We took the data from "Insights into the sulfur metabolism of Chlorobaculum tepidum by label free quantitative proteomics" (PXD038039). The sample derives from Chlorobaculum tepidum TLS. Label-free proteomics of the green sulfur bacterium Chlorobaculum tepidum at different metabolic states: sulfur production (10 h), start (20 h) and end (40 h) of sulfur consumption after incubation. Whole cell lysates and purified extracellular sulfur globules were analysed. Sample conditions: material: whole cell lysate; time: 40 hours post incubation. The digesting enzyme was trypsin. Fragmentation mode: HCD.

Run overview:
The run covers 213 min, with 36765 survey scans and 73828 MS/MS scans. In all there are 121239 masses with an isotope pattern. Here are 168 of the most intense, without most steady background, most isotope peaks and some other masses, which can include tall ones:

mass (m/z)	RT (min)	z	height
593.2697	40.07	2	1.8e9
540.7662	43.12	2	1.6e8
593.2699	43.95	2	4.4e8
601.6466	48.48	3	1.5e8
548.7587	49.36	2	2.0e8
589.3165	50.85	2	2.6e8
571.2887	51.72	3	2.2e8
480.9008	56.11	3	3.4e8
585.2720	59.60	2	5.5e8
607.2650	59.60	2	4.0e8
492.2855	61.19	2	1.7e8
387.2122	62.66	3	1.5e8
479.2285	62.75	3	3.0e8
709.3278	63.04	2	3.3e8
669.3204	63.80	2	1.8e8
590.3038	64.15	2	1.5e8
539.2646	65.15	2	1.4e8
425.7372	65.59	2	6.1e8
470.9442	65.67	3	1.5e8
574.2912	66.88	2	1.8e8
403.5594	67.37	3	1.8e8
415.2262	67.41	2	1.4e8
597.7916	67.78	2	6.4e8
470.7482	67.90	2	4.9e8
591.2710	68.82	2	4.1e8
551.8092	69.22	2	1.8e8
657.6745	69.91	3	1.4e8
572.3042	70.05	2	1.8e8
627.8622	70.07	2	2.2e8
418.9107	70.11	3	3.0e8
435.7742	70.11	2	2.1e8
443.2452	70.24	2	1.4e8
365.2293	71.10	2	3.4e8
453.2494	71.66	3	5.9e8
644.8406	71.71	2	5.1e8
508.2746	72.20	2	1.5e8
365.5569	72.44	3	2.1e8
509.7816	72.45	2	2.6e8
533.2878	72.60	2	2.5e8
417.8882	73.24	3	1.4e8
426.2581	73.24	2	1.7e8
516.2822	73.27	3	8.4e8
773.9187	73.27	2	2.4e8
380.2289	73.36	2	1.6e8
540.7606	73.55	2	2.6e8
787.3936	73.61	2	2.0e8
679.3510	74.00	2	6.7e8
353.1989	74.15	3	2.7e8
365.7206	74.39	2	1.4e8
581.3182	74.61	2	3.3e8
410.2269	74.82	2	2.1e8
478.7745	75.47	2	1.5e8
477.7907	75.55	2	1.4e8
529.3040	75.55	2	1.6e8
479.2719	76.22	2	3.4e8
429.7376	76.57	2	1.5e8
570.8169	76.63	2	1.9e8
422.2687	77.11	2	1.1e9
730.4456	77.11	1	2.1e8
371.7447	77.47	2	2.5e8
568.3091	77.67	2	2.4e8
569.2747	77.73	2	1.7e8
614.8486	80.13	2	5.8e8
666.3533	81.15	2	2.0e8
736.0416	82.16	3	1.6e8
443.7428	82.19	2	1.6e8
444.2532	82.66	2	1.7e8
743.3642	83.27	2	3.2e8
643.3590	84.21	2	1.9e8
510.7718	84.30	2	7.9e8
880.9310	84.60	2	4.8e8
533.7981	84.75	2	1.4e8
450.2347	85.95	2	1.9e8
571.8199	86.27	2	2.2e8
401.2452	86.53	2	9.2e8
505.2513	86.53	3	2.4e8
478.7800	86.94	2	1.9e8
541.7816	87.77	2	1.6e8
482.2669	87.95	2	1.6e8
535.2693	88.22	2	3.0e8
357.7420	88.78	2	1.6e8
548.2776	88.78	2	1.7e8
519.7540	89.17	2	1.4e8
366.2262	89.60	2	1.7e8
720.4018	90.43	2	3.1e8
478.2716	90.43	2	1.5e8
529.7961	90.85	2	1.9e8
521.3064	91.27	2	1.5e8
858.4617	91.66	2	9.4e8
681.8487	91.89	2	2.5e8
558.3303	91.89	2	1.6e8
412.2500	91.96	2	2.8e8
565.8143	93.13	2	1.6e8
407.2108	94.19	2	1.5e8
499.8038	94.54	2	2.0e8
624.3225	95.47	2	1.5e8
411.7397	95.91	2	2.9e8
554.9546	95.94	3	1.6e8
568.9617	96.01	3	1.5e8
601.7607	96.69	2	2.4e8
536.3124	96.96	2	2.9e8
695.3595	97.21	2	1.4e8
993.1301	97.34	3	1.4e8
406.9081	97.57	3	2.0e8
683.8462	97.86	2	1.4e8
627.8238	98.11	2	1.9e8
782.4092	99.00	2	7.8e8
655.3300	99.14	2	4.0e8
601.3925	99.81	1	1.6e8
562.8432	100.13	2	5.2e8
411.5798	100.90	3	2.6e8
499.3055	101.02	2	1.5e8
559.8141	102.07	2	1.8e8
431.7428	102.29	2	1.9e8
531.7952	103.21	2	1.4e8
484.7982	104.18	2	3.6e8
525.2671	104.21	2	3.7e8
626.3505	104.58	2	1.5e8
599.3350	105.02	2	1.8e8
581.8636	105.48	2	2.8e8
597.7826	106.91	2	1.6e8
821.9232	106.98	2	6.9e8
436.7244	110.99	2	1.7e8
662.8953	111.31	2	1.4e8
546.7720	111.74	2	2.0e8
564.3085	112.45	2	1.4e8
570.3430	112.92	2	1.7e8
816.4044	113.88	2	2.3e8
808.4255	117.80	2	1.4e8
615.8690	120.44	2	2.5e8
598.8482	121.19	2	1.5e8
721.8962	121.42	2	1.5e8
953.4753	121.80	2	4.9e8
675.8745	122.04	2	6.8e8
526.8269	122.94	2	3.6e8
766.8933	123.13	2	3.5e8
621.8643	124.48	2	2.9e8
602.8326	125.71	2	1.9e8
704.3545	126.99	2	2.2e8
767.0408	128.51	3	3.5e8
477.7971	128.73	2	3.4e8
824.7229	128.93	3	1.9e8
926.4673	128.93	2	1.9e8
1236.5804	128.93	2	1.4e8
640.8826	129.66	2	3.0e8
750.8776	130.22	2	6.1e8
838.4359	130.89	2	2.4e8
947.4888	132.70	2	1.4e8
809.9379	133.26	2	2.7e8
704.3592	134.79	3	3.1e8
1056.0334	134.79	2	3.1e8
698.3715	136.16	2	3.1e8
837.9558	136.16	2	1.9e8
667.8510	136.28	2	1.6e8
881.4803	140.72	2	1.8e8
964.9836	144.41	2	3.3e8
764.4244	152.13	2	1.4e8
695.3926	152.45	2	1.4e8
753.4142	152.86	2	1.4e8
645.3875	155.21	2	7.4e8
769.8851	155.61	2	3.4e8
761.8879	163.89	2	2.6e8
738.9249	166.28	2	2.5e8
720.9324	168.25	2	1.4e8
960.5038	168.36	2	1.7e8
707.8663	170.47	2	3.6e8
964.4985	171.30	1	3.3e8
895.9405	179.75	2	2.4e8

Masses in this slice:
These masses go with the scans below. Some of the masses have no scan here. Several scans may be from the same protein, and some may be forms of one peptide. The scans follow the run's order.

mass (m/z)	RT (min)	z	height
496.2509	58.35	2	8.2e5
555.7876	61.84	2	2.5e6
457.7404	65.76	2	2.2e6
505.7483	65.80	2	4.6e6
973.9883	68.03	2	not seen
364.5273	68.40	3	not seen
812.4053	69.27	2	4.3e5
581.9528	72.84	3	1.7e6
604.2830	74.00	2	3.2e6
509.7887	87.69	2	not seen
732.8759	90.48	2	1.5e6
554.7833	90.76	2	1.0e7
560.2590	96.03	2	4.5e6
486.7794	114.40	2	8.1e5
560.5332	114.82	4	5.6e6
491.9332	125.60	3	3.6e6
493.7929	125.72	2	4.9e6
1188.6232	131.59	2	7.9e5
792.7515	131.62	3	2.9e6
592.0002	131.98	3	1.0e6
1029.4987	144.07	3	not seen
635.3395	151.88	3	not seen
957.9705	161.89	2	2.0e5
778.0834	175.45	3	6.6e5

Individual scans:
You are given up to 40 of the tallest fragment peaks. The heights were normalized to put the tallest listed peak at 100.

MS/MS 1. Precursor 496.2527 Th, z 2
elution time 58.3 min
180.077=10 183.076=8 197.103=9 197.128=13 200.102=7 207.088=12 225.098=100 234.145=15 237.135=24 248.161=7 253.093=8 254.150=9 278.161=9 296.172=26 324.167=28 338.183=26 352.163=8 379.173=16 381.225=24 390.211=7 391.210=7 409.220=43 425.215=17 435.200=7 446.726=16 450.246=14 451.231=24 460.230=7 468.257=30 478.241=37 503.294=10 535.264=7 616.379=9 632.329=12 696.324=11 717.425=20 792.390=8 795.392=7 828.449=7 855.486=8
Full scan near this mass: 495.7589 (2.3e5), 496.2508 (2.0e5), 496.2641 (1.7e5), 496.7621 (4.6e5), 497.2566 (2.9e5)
Peak assignments: none
Potential peptides: not identified

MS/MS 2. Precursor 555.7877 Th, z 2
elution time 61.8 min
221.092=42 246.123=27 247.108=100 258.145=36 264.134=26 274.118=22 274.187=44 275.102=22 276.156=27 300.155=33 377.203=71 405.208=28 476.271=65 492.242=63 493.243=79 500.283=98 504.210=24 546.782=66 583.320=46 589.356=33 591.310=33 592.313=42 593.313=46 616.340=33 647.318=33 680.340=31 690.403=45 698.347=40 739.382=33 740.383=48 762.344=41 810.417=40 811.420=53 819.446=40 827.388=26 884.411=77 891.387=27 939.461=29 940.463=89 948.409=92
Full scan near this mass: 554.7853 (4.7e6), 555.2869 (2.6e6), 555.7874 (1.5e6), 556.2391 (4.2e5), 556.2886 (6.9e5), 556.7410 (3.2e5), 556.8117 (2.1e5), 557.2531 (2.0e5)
Peak assignments:
276.156 → y2 +EK
377.203 → y3 +T
476.271 → y4 +V
589.356 → y5 +I
690.403 → y6 +T
819.446 → y7 +E
258.145 → y2-H2O
274.118 → b2-H2O
275.102 → b2-NH3
504.210 → b4-H2O
264.134 → a2
546.782 → precursor-H2O++
Potential peptides:
  QYETIVTEK | near certain, 99%
Protein: Penicillin-binding protein 3 (ftsI, Q8KGC8)
Likely also present: YGEDM[Oxidation]PEVR, 2+, precursor 556.24. Ions: b2 221.092, y2 274.187, y4 500.283, y5 647.318, y6 762.344, y7 891.387, y8 948.409

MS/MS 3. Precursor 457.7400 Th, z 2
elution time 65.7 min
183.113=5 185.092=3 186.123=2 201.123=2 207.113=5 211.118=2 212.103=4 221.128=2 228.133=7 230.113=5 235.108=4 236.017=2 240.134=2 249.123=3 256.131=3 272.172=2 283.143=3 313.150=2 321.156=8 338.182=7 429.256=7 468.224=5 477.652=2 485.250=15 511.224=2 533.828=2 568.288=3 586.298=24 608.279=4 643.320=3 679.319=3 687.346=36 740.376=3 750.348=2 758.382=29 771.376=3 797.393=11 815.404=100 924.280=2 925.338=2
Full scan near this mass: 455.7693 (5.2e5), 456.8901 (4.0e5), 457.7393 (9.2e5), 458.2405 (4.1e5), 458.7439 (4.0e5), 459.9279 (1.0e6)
Peak assignments:
338.182 → y2 +YR
485.250 → y3 +F
586.298 → y4 +T
687.346 → y5 +T
758.382 → y6 +A
815.404 → y7 +G
228.133 → b3 +VGA
321.156 → y2-NH3
468.224 → y3-NH3
568.288 → y4-H2O
797.393 → y7-H2O
212.103 → int. GAT-H2O
221.128 → int. TF-CO
230.113 → int. GAT
249.123 → int. TF
Potential peptides:
  VGATTFYR | near certain, 99%
Protein: Penicillin-binding protein 3 (ftsI, Q8KGC8)

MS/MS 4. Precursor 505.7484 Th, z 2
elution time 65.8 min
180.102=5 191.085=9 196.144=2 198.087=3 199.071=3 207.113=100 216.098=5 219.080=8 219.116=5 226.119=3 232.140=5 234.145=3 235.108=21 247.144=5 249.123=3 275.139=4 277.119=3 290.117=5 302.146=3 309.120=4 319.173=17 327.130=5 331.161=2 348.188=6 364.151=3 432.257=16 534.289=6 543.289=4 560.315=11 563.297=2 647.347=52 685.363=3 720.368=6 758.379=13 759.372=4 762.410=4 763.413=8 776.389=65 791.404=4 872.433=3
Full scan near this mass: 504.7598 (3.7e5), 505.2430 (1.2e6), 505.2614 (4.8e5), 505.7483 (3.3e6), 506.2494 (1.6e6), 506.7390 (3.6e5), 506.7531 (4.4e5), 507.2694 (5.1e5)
Peak assignments:
232.140 → y2 +GR
319.173 → y3 +S
432.257 → y4 +L
560.315 → y5 +Q
647.347 → y6 +S
776.389 → y7 +E
235.108 → b2 +SF
364.151 → b3 +E
302.146 → y3-NH3
543.289 → y5-NH3
758.379 → y7-H2O
207.113 → a2
198.087 → int. SQ-H2O
216.098 → int. SQ
249.123 → int. FE-CO
277.119 → int. FE
Potential peptides:
  SFESQLSGR | near certain, 99%
Protein: Penicillin-binding protein 3 (ftsI, Q8KGC8)
Likely also present: M[Oxidation]AAWSVNSK, 2+, precursor 505.24. Ions: b2 219.080, y2 234.145, b3 290.117, y3 348.188, y5 534.289, y6 720.368, y7 791.404

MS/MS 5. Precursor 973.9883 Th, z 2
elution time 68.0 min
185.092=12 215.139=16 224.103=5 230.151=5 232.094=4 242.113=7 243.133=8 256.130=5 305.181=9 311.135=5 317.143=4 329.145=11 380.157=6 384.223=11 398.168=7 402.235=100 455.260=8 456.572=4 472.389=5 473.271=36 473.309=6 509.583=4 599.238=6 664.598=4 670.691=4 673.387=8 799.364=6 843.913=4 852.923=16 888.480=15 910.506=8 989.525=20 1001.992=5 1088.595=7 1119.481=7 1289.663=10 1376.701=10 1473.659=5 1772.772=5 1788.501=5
Peak assignments:
305.181 → y3 +GTK
402.235 → y4 +P
473.271 → y5 +A
673.387 → y7 +SI
888.480 → y9 +SQ
989.525 → y10 +T
1088.595 → y11 +V
1289.663 → y14 +GGS
1376.701 → y15 +S
852.923 → y19++
243.133 → b2 +LE
230.151 → y2-H2O
384.223 → y4-H2O
455.260 → y5-H2O
843.913 → y19-H2O++
215.139 → a2
185.092 → int. PS
224.103 → int. PSG-H2O
232.094 → int. SGS
242.113 → int. PSG
256.130 → int. PGT
317.143 → int. TSQ
329.145 → int. PSGS
Potential peptides:
  LEPSGSSGGSVTSQSIAPGTK | near certain, 99%
Protein: Penicillin-binding protein 3 (ftsI, Q8KGC8)

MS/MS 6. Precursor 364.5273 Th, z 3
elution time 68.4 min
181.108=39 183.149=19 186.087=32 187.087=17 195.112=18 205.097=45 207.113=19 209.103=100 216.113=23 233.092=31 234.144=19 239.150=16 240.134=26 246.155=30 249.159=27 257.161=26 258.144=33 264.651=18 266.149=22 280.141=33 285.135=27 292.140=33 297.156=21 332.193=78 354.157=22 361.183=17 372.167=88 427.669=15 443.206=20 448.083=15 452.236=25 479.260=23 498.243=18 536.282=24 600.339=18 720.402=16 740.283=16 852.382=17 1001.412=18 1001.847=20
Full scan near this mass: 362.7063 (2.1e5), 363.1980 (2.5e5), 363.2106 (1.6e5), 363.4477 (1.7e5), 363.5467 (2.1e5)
Peak assignments:
332.193 → y3 +GQK
479.260 → y4 +F
240.134 → y4++
536.282 → y5 +G
720.402 → y7 +AL
372.167 → b3 +YAH
443.206 → b4 +A
257.161 → y2-H2O
258.144 → y2-NH3
354.157 → b3-H2O
207.113 → a2
280.141 → int. AHA
Potential peptides:
  YAHALGFGQK | near certain, 99%
Protein: Penicillin-binding protein 3 (ftsI, Q8KGC8)

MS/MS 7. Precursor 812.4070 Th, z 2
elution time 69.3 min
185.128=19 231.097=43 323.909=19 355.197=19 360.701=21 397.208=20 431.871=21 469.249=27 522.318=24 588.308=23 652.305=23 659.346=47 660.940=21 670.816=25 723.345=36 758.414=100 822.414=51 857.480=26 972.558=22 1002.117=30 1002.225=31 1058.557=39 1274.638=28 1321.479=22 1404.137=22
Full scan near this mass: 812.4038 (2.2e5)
Peak assignments:
652.305 → y6
723.345 → y7 +A
822.414 → y8 +V
185.128 → b2 +AI
588.308 → y6-CH4SO
659.346 → y7-CH4SO
758.414 → y8-CH4SO
857.480 → y9-CH4SO
1058.557 → y11-CH4SO
1274.638 → y13-CH4SO
397.208 → b4-H2O
Potential peptides:
  AITESSNVVAASTAM[Oxidation]R | very likely, 90%
Protein: Penicillin-binding protein 3 (ftsI, Q8KGC8)

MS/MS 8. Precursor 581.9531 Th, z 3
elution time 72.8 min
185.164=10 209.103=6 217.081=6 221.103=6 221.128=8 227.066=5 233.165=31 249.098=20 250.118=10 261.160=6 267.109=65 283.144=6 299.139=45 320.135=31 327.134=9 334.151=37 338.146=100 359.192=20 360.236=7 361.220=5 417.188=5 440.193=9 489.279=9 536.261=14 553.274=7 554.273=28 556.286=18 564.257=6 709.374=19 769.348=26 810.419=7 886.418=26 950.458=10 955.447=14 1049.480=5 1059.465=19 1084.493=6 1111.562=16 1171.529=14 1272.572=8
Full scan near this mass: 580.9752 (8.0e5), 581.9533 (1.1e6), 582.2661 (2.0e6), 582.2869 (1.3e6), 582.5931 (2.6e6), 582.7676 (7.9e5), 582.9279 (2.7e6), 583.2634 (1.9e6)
Peak assignments:
360.236 → y3 +GRK
709.374 → y6 +PHD
810.419 → y7 +T
1111.562 → y10 +PGF
556.286 → y10++
261.160 → b2 +FI
769.348 → b7-H2O
233.165 → a2
Potential peptides:
  FIEDQPGFTPHDGRK | very likely, 90%
Protein: Alcohol dehydrogenase, iron-containing (CT0951, Q8KDU3)
Likely also present: YYFTSESVSEGHPDK, 3+, precursor 582.59. Ions: b2 327.134, y3 359.192, y5 553.274, y9 955.447, y10 1084.493, y11 1171.529, y12 1272.572

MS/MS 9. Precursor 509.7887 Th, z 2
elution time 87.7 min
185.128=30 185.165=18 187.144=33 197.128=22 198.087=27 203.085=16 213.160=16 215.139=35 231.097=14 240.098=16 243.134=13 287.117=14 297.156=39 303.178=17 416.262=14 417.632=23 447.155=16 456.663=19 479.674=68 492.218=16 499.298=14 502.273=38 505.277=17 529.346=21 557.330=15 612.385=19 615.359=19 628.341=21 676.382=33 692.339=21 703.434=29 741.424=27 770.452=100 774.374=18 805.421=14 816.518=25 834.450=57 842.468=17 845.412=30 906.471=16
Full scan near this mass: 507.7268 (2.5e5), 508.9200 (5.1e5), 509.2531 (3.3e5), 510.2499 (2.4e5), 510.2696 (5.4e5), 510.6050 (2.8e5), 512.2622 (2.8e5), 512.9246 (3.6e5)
Peak assignments:
303.178 → y2 +QR
416.262 → y3 +L
529.346 → y4 +L
676.382 → y5 +M[Oxidation]
834.450 → y7 +SA
185.128 → b2 +AI
612.385 → y5-CH4SO
770.452 → y7-CH4SO
Potential peptides:
  AISAM[Oxidation]LLQR | near certain, 99%
Protein: Alcohol dehydrogenase, iron-containing (CT0951, Q8KDU3)

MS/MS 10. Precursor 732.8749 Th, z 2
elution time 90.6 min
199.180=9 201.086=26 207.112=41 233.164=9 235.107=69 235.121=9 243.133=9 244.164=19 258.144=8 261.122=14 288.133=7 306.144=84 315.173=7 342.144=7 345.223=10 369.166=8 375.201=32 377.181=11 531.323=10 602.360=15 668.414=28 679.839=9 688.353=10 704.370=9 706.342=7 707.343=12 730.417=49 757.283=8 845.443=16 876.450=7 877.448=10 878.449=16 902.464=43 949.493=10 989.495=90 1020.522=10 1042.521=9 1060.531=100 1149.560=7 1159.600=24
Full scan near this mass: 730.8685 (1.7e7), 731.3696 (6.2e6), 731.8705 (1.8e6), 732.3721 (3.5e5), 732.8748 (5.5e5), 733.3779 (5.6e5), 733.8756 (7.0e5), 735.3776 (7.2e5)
Peak assignments:
345.223 → y3 +AVR
531.323 → y5 +SV
602.360 → y6 +A
730.417 → y8 +GA
845.443 → y9 +D
902.464 → y10 +G
989.495 → y11 +S
1060.531 → y12 +A
1159.600 → y13 +V
235.107 → b2 +SF
306.144 → b3 +A
1042.521 → y12-H2O
288.133 → b3-H2O
207.112 → a2
258.144 → int. VAS
Potential peptides:
  SFAVASGDGAASVAVR | near certain, 99%
Protein: Alcohol dehydrogenase, iron-containing (CT0951, Q8KDU3)

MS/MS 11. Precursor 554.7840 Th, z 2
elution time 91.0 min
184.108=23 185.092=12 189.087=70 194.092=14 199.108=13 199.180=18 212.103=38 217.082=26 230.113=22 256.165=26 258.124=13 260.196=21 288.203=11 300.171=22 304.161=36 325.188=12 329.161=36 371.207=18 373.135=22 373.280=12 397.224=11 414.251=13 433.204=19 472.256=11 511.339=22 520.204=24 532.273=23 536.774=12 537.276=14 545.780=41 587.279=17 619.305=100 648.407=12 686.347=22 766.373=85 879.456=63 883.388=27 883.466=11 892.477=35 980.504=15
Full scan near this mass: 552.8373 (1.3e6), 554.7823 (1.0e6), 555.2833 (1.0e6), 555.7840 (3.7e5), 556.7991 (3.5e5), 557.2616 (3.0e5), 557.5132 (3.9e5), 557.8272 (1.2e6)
Peak assignments:
304.161 → y2 +ER
433.204 → y3 +E
532.273 → y4 +V
619.305 → y5 +S
766.373 → y6 +F
879.456 → y7 +L
980.504 → y8 +T
230.113 → b2 +QT
258.124 → y4-NH3++
212.103 → b2-H2O
325.188 → b3-H2O
472.256 → b4-H2O
545.780 → precursor-H2O++
Potential peptides:
  QTLFSVEER | near certain, 99%
Protein: Phosphopantetheine adenylyltransferase (coaD, Q8KDS9)

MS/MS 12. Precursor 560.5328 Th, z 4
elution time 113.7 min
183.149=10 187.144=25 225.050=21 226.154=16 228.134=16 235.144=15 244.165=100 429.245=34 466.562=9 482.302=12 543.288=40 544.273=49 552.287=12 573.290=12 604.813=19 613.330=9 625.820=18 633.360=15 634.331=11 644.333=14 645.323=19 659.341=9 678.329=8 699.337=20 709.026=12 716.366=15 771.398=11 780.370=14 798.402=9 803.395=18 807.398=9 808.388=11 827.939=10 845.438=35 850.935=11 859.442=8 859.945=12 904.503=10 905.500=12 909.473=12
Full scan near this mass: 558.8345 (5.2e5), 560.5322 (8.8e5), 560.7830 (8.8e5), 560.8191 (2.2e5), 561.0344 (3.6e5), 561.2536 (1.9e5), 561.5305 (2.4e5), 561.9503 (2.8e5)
Peak assignments:
244.165 → y2 +PK
429.245 → y4 +GQ
543.288 → y5 +N
644.333 → y6 +T
807.398 → y7 +Y
859.442 → y14++
573.290 → y14+++
716.366 → b12++
226.154 → y2-H2O
850.935 → y14-NH3++
909.473 → b8-H2O
859.945 → y14++ isotope
Potential peptides:
  NGSYVLHRPLFM[Oxidation]YTNGQPK via the M+1 peak | very likely, 90%
Protein: Phosphate-binding protein (CT0895, Q8KDZ9)

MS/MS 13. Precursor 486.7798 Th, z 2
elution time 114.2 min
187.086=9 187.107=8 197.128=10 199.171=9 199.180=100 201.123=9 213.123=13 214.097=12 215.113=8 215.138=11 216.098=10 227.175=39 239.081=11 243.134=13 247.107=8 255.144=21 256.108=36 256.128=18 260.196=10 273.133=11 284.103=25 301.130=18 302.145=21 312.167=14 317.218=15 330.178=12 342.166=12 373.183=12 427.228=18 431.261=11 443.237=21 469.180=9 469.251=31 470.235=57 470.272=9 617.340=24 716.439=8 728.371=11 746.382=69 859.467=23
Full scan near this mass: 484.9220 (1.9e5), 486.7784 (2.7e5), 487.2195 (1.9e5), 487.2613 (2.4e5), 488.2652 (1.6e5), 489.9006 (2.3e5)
Peak assignments:
260.196 → y2 +LK
317.218 → y3 +G
431.261 → y4 +N
617.340 → y5 +W
746.382 → y6 +E
859.467 → y7 +L
227.175 → b2 +LL
728.371 → y6-H2O
199.180 → a2
Potential peptides:
  LLEWNGLK | near certain, 99%
Protein: Penicillin-binding protein 3 (ftsI, Q8KGC8)

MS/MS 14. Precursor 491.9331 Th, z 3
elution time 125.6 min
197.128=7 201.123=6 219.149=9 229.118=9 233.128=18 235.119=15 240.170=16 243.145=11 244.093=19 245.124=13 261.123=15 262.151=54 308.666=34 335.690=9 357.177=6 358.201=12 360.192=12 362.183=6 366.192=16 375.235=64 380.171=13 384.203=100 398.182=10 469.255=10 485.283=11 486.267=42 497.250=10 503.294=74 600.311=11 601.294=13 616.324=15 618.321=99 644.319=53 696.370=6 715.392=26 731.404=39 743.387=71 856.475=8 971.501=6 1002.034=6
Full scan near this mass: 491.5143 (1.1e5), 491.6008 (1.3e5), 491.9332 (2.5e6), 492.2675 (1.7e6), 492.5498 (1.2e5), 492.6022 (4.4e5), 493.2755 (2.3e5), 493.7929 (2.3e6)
Peak assignments:
262.151 → y2 +SR
375.235 → y3 +L
503.294 → y4 +Q
618.321 → y5 +D
731.404 → y6 +L
384.203 → b3 +FVH
644.319 → b5 +PY
743.387 → b6 +V
856.475 → b7 +L
971.501 → b8 +D
245.124 → y2-NH3
485.283 → y4-H2O
243.145 → y4-H2O++
600.311 → y5-H2O
601.294 → y5-NH3
366.192 → b3-H2O
219.149 → a2
616.324 → a5
715.392 → a6
201.123 → int. LS
229.118 → int. LD
233.128 → int. PY-CO
235.119 → int. HP
244.093 → int. DQ
261.123 → int. PY
357.177 → int. LDQ
360.192 → int. PYV
398.182 → int. HPY
497.250 → int. VHPY
Potential peptides:
  FVHPYVLDQLSR | near certain, 99%
Protein: Phosphopantetheine adenylyltransferase (coaD, Q8KDS9)

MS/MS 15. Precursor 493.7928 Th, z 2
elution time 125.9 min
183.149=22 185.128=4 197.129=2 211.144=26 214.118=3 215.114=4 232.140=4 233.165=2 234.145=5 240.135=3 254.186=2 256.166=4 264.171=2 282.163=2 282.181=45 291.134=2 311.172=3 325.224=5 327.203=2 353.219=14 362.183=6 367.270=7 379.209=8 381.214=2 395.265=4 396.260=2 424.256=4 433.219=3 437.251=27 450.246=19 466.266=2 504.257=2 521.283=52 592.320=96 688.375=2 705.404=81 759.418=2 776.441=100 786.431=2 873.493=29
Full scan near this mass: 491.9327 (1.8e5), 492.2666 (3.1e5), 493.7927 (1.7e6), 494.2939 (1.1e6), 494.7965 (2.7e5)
Peak assignments:
232.140 → y2 +GR
379.209 → y3 +F
450.246 → y4 +A
521.283 → y5 +A
592.320 → y6 +A
705.404 → y7 +L
776.441 → y8 +A
873.493 → y9 +P
437.251 → y9++
211.144 → b2 +LP
282.181 → b3 +A
395.265 → b4 +L
215.114 → y2-NH3
362.183 → y3-NH3
433.219 → y4-NH3
504.257 → y5-NH3
688.375 → y7-NH3
759.418 → y8-NH3
264.171 → b3-H2O
183.149 → a2
254.186 → a3
367.270 → a4
185.128 → int. AL
214.118 → int. AAA
256.166 → int. ALA
327.203 → int. ALAA
353.219 → int. PALA
424.256 → int. PALAA
Potential peptides:
  LPALAAAFGR | near certain, 99%
Protein: Alcohol dehydrogenase, iron-containing (CT0951, Q8KDU3)

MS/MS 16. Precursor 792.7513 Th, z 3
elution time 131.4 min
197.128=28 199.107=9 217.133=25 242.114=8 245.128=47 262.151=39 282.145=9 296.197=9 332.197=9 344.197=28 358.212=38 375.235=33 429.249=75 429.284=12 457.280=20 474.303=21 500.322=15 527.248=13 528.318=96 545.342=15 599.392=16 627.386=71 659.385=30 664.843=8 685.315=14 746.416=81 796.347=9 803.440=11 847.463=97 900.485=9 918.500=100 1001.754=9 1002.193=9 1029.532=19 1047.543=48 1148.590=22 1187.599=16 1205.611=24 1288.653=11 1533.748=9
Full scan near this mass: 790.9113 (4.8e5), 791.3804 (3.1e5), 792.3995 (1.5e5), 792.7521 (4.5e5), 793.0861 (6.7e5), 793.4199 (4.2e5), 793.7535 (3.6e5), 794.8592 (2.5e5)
Peak assignments:
262.151 → y2 +SR
375.235 → y3 +I
474.303 → y4 +V
545.342 → y5 +A
659.385 → y6 +N
746.416 → y7 +S
847.463 → y8 +T
918.500 → y9 +A
1047.543 → y10 +E
1148.590 → y11 +T
1205.611 → y12 +G
197.128 → b2 +VP
344.197 → b3 +F
457.280 → b4 +I
528.318 → b5 +A
627.386 → b6 +V
358.212 → y3-NH3
900.485 → y9-H2O
1029.532 → y10-H2O
1187.599 → y12-H2O
1288.653 → y13-H2O
1533.748 → y16-H2O
429.284 → a4
500.322 → a5
599.392 → a6
199.107 → int. PT
217.133 → int. PF-CO
245.128 → int. PF
332.197 → int. FIA
429.249 → int. PFIA
Potential peptides:
  VPFIAVPTTSGTGTEATSNAVISR | near certain, 99%
Protein: Alcohol dehydrogenase, iron-containing (CT0951, Q8KDU3)

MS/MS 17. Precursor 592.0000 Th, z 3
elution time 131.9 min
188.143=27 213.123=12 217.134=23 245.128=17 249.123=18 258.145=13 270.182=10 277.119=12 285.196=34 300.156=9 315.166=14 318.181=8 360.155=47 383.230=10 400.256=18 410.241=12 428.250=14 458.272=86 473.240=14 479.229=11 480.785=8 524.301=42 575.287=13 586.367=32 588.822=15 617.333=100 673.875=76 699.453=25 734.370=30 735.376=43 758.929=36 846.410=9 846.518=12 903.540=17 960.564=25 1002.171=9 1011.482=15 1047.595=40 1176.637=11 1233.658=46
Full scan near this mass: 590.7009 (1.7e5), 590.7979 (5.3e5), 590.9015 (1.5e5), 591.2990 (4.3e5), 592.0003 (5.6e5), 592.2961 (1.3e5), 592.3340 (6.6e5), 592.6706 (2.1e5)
Peak assignments:
458.272 → y4
586.367 → y5 +K
699.453 → y6 +L
846.518 → y7 +F
903.540 → y8 +G
960.564 → y9 +G
480.785 → y9++
1047.595 → y10 +S
524.301 → y10++
1176.637 → y11 +E
588.822 → y11++
1233.658 → y12 +G
617.333 → y12++
673.875 → y13++ +I
758.929 → y15++ +GL
258.145 → b3 +TGV
315.166 → b4 +G
428.250 → b5 +L
410.241 → b5-H2O
400.256 → a5
270.182 → int. VGL
300.156 → int. IGE
318.181 → int. GFL
Potential peptides:
  TGVGLIGESGGFLKPVSR | near certain, 99%
Protein: Penicillin-binding protein 3 (ftsI, Q8KGC8)

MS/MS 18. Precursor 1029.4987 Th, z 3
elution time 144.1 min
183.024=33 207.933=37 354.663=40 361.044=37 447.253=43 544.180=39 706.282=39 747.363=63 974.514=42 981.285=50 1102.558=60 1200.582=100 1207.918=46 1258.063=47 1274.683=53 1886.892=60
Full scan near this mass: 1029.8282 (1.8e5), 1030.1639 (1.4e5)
Peak assignments:
447.253 → y5
747.363 → y8 +NDA
1200.582 → y12
1102.558 → b10
Potential peptides:
  YGRPLAESVESISFYADPEQVNDAGATAK via the M+1 peak | toss-up, 60%
Protein: Penicillin-binding protein 3 (ftsI, Q8KGC8), if the peptide is right

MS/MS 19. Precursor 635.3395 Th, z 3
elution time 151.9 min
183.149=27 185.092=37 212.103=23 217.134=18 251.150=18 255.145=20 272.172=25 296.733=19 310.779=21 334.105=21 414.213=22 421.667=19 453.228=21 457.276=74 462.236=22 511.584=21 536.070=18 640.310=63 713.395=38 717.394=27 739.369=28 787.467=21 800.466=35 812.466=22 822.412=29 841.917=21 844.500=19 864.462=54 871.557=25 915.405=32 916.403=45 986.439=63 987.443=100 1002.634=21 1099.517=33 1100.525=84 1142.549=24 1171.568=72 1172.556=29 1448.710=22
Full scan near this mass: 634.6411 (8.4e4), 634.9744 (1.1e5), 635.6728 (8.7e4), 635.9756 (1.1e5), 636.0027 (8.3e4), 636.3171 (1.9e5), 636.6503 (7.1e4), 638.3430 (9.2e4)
Peak assignments:
457.276 → y4
717.394 → y6 +LM[Oxidation]
864.462 → y7 +F
251.150 → b2 +HL
414.213 → b3 +Y
640.310 → b5 +PE
739.369 → b6 +V
800.466 → y7-CH4SO
822.412 → b7-H2O
462.236 → b8-H2O++
Potential peptides:
  HLYPEVTTVFLM[Oxidation]PNVK | very likely, 90%
Protein: Phosphopantetheine adenylyltransferase (coaD, Q8KDS9)

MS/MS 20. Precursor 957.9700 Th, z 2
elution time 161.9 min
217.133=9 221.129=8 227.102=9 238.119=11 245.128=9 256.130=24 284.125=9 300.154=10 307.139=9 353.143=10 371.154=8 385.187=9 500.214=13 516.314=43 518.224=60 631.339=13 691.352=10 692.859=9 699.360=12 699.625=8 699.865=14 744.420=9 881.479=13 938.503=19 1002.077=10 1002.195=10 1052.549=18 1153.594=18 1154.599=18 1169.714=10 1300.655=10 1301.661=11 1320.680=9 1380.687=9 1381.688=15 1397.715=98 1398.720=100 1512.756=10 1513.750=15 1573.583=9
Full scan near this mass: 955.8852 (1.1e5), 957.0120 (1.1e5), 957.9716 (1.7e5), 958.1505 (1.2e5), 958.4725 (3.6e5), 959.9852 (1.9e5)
Peak assignments:
516.314 → y4
631.339 → y5 +D
744.420 → y6 +L
881.479 → y7 +H
938.503 → y8 +G
1052.549 → y9 +N
1153.594 → y10 +T
1300.655 → y11 +F
1397.715 → y12 +P
699.360 → y12++
1512.756 → y13 +D
256.130 → b3 +PGT
518.224 → b5 +FD
1380.687 → y12-NH3
238.119 → b3-H2O
385.187 → b4-H2O
500.214 → b5-H2O
217.133 → int. PF-CO
245.128 → int. PF
699.865 → y12++ isotope
1154.599 → y10 isotope
1301.661 → y11 isotope
1381.688 → y12-NH3 isotope
1398.720 → y12 isotope
1513.750 → y13 isotope
Potential peptides:
  PGTFDPFTNGHLDVLER | near certain, 99%
Protein: Phosphopantetheine adenylyltransferase (coaD, Q8KDS9)

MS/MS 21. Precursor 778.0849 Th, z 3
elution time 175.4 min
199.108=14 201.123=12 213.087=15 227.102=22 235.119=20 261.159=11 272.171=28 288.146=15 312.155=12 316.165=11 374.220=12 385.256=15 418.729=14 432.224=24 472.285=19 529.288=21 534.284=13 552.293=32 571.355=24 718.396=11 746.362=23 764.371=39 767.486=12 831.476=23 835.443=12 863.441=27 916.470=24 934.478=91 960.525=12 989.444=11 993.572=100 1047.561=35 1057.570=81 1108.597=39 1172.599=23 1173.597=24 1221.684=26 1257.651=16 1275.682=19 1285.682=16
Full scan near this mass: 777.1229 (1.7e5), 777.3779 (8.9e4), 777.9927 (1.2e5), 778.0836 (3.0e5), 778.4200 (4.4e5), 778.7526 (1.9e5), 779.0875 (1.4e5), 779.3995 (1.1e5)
Peak assignments:
272.171 → y2 +PR
385.256 → y3 +L
472.285 → y4 +S
571.355 → y5 +V
718.396 → y6 +M[Oxidation]
831.476 → y7 +L
960.525 → y8 +E
1057.570 → y9 +P
529.288 → y9++
1172.599 → y10 +D
1285.682 → y11 +I
235.119 → b2 +HP
552.293 → b5 +AFV
764.371 → b7 +PD
863.441 → b8 +V
432.224 → b8++
934.478 → b9 +A
1047.561 → b10 +I
1275.682 → b12 +ID
993.572 → y9-CH4SO
1108.597 → y10-CH4SO
1221.684 → y11-CH4SO
288.146 → b3-H2O
534.284 → b5-H2O
746.362 → b7-H2O
916.470 → b9-H2O
1257.651 → b12-H2O
835.443 → a8
199.108 → int. PE-CO
201.123 → int. SL
213.087 → int. PD
227.102 → int. PE
312.155 → int. VPD
316.165 → int. PAF
1173.597 → y10 isotope
Potential peptides:
  HPAFVPDVAIIDPELM[Oxidation]VSLPR | near certain, 99%
Protein: Alcohol dehydrogenase, iron-containing (CT0951, Q8KDU3)

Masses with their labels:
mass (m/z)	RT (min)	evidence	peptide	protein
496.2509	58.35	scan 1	unknown	-
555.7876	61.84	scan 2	QYETIVTEK	ftsI
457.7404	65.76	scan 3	VGATTFYR	ftsI
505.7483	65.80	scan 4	SFESQLSGR	ftsI
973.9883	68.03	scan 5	LEPSGSSGGSVTSQSIAPGTK	ftsI
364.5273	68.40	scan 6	YAHALGFGQK	ftsI
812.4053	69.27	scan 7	AITESSNVVAASTAM[Oxidation]R	ftsI
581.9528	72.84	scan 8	FIEDQPGFTPHDGRK	Alcohol dehydrogenase, iron-containing (Q8KDU3)
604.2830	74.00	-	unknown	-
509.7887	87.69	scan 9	AISAM[Oxidation]LLQR	Alcohol dehydrogenase, iron-containing (Q8KDU3)
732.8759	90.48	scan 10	SFAVASGDGAASVAVR	Alcohol dehydrogenase, iron-containing (Q8KDU3)
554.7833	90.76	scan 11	QTLFSVEER	coaD
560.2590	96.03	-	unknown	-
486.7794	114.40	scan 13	LLEWNGLK	ftsI
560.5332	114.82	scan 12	NGSYVLHRPLFM[Oxidation]YTNGQPK via the M+1 peak	Phosphate-binding protein (Q8KDZ9)
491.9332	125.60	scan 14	FVHPYVLDQLSR	coaD
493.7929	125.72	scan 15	LPALAAAFGR	Alcohol dehydrogenase, iron-containing (Q8KDU3)
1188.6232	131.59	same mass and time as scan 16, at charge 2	VPFIAVPTTSGTGTEATSNAVISR	Alcohol dehydrogenase, iron-containing (Q8KDU3)
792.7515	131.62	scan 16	VPFIAVPTTSGTGTEATSNAVISR	Alcohol dehydrogenase, iron-containing (Q8KDU3)
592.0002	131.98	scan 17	TGVGLIGESGGFLKPVSR	ftsI
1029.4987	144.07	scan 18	YGRPLAESVESISFYADPEQVNDAGATAK via the M+1 peak (uncertain)	ftsI, if the peptide is right
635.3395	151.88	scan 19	HLYPEVTTVFLM[Oxidation]PNVK	coaD
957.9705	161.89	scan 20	PGTFDPFTNGHLDVLER	coaD
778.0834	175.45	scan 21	HPAFVPDVAIIDPELM[Oxidation]VSLPR	Alcohol dehydrogenase, iron-containing (Q8KDU3)

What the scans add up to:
- Scans 2, 3, 4, 5, 6, 7, 13 and 17: 8 peptides of Penicillin-binding protein 3 (ftsI, Q8KGC8). These scans cover residues 59-67, 185-193, 349-400 and 605-633 of its 651 residues. Scan 18 may belong here too.
- Scans 8, 9, 10, 15, 16 and 21: 6 peptides of Alcohol dehydrogenase, iron-containing (CT0951, Q8KDU3). These scans cover residues 14-23, 97-105, 111-149, 161-181 and 222-237 of its 383 residues.
- Scans 11, 14, 19 and 20: 4 peptides of Phosphopantetheine adenylyltransferase (coaD, Q8KDS9). These scans cover residues 8-24, 43-51, 109-124 and 146-157 of its 165 residues.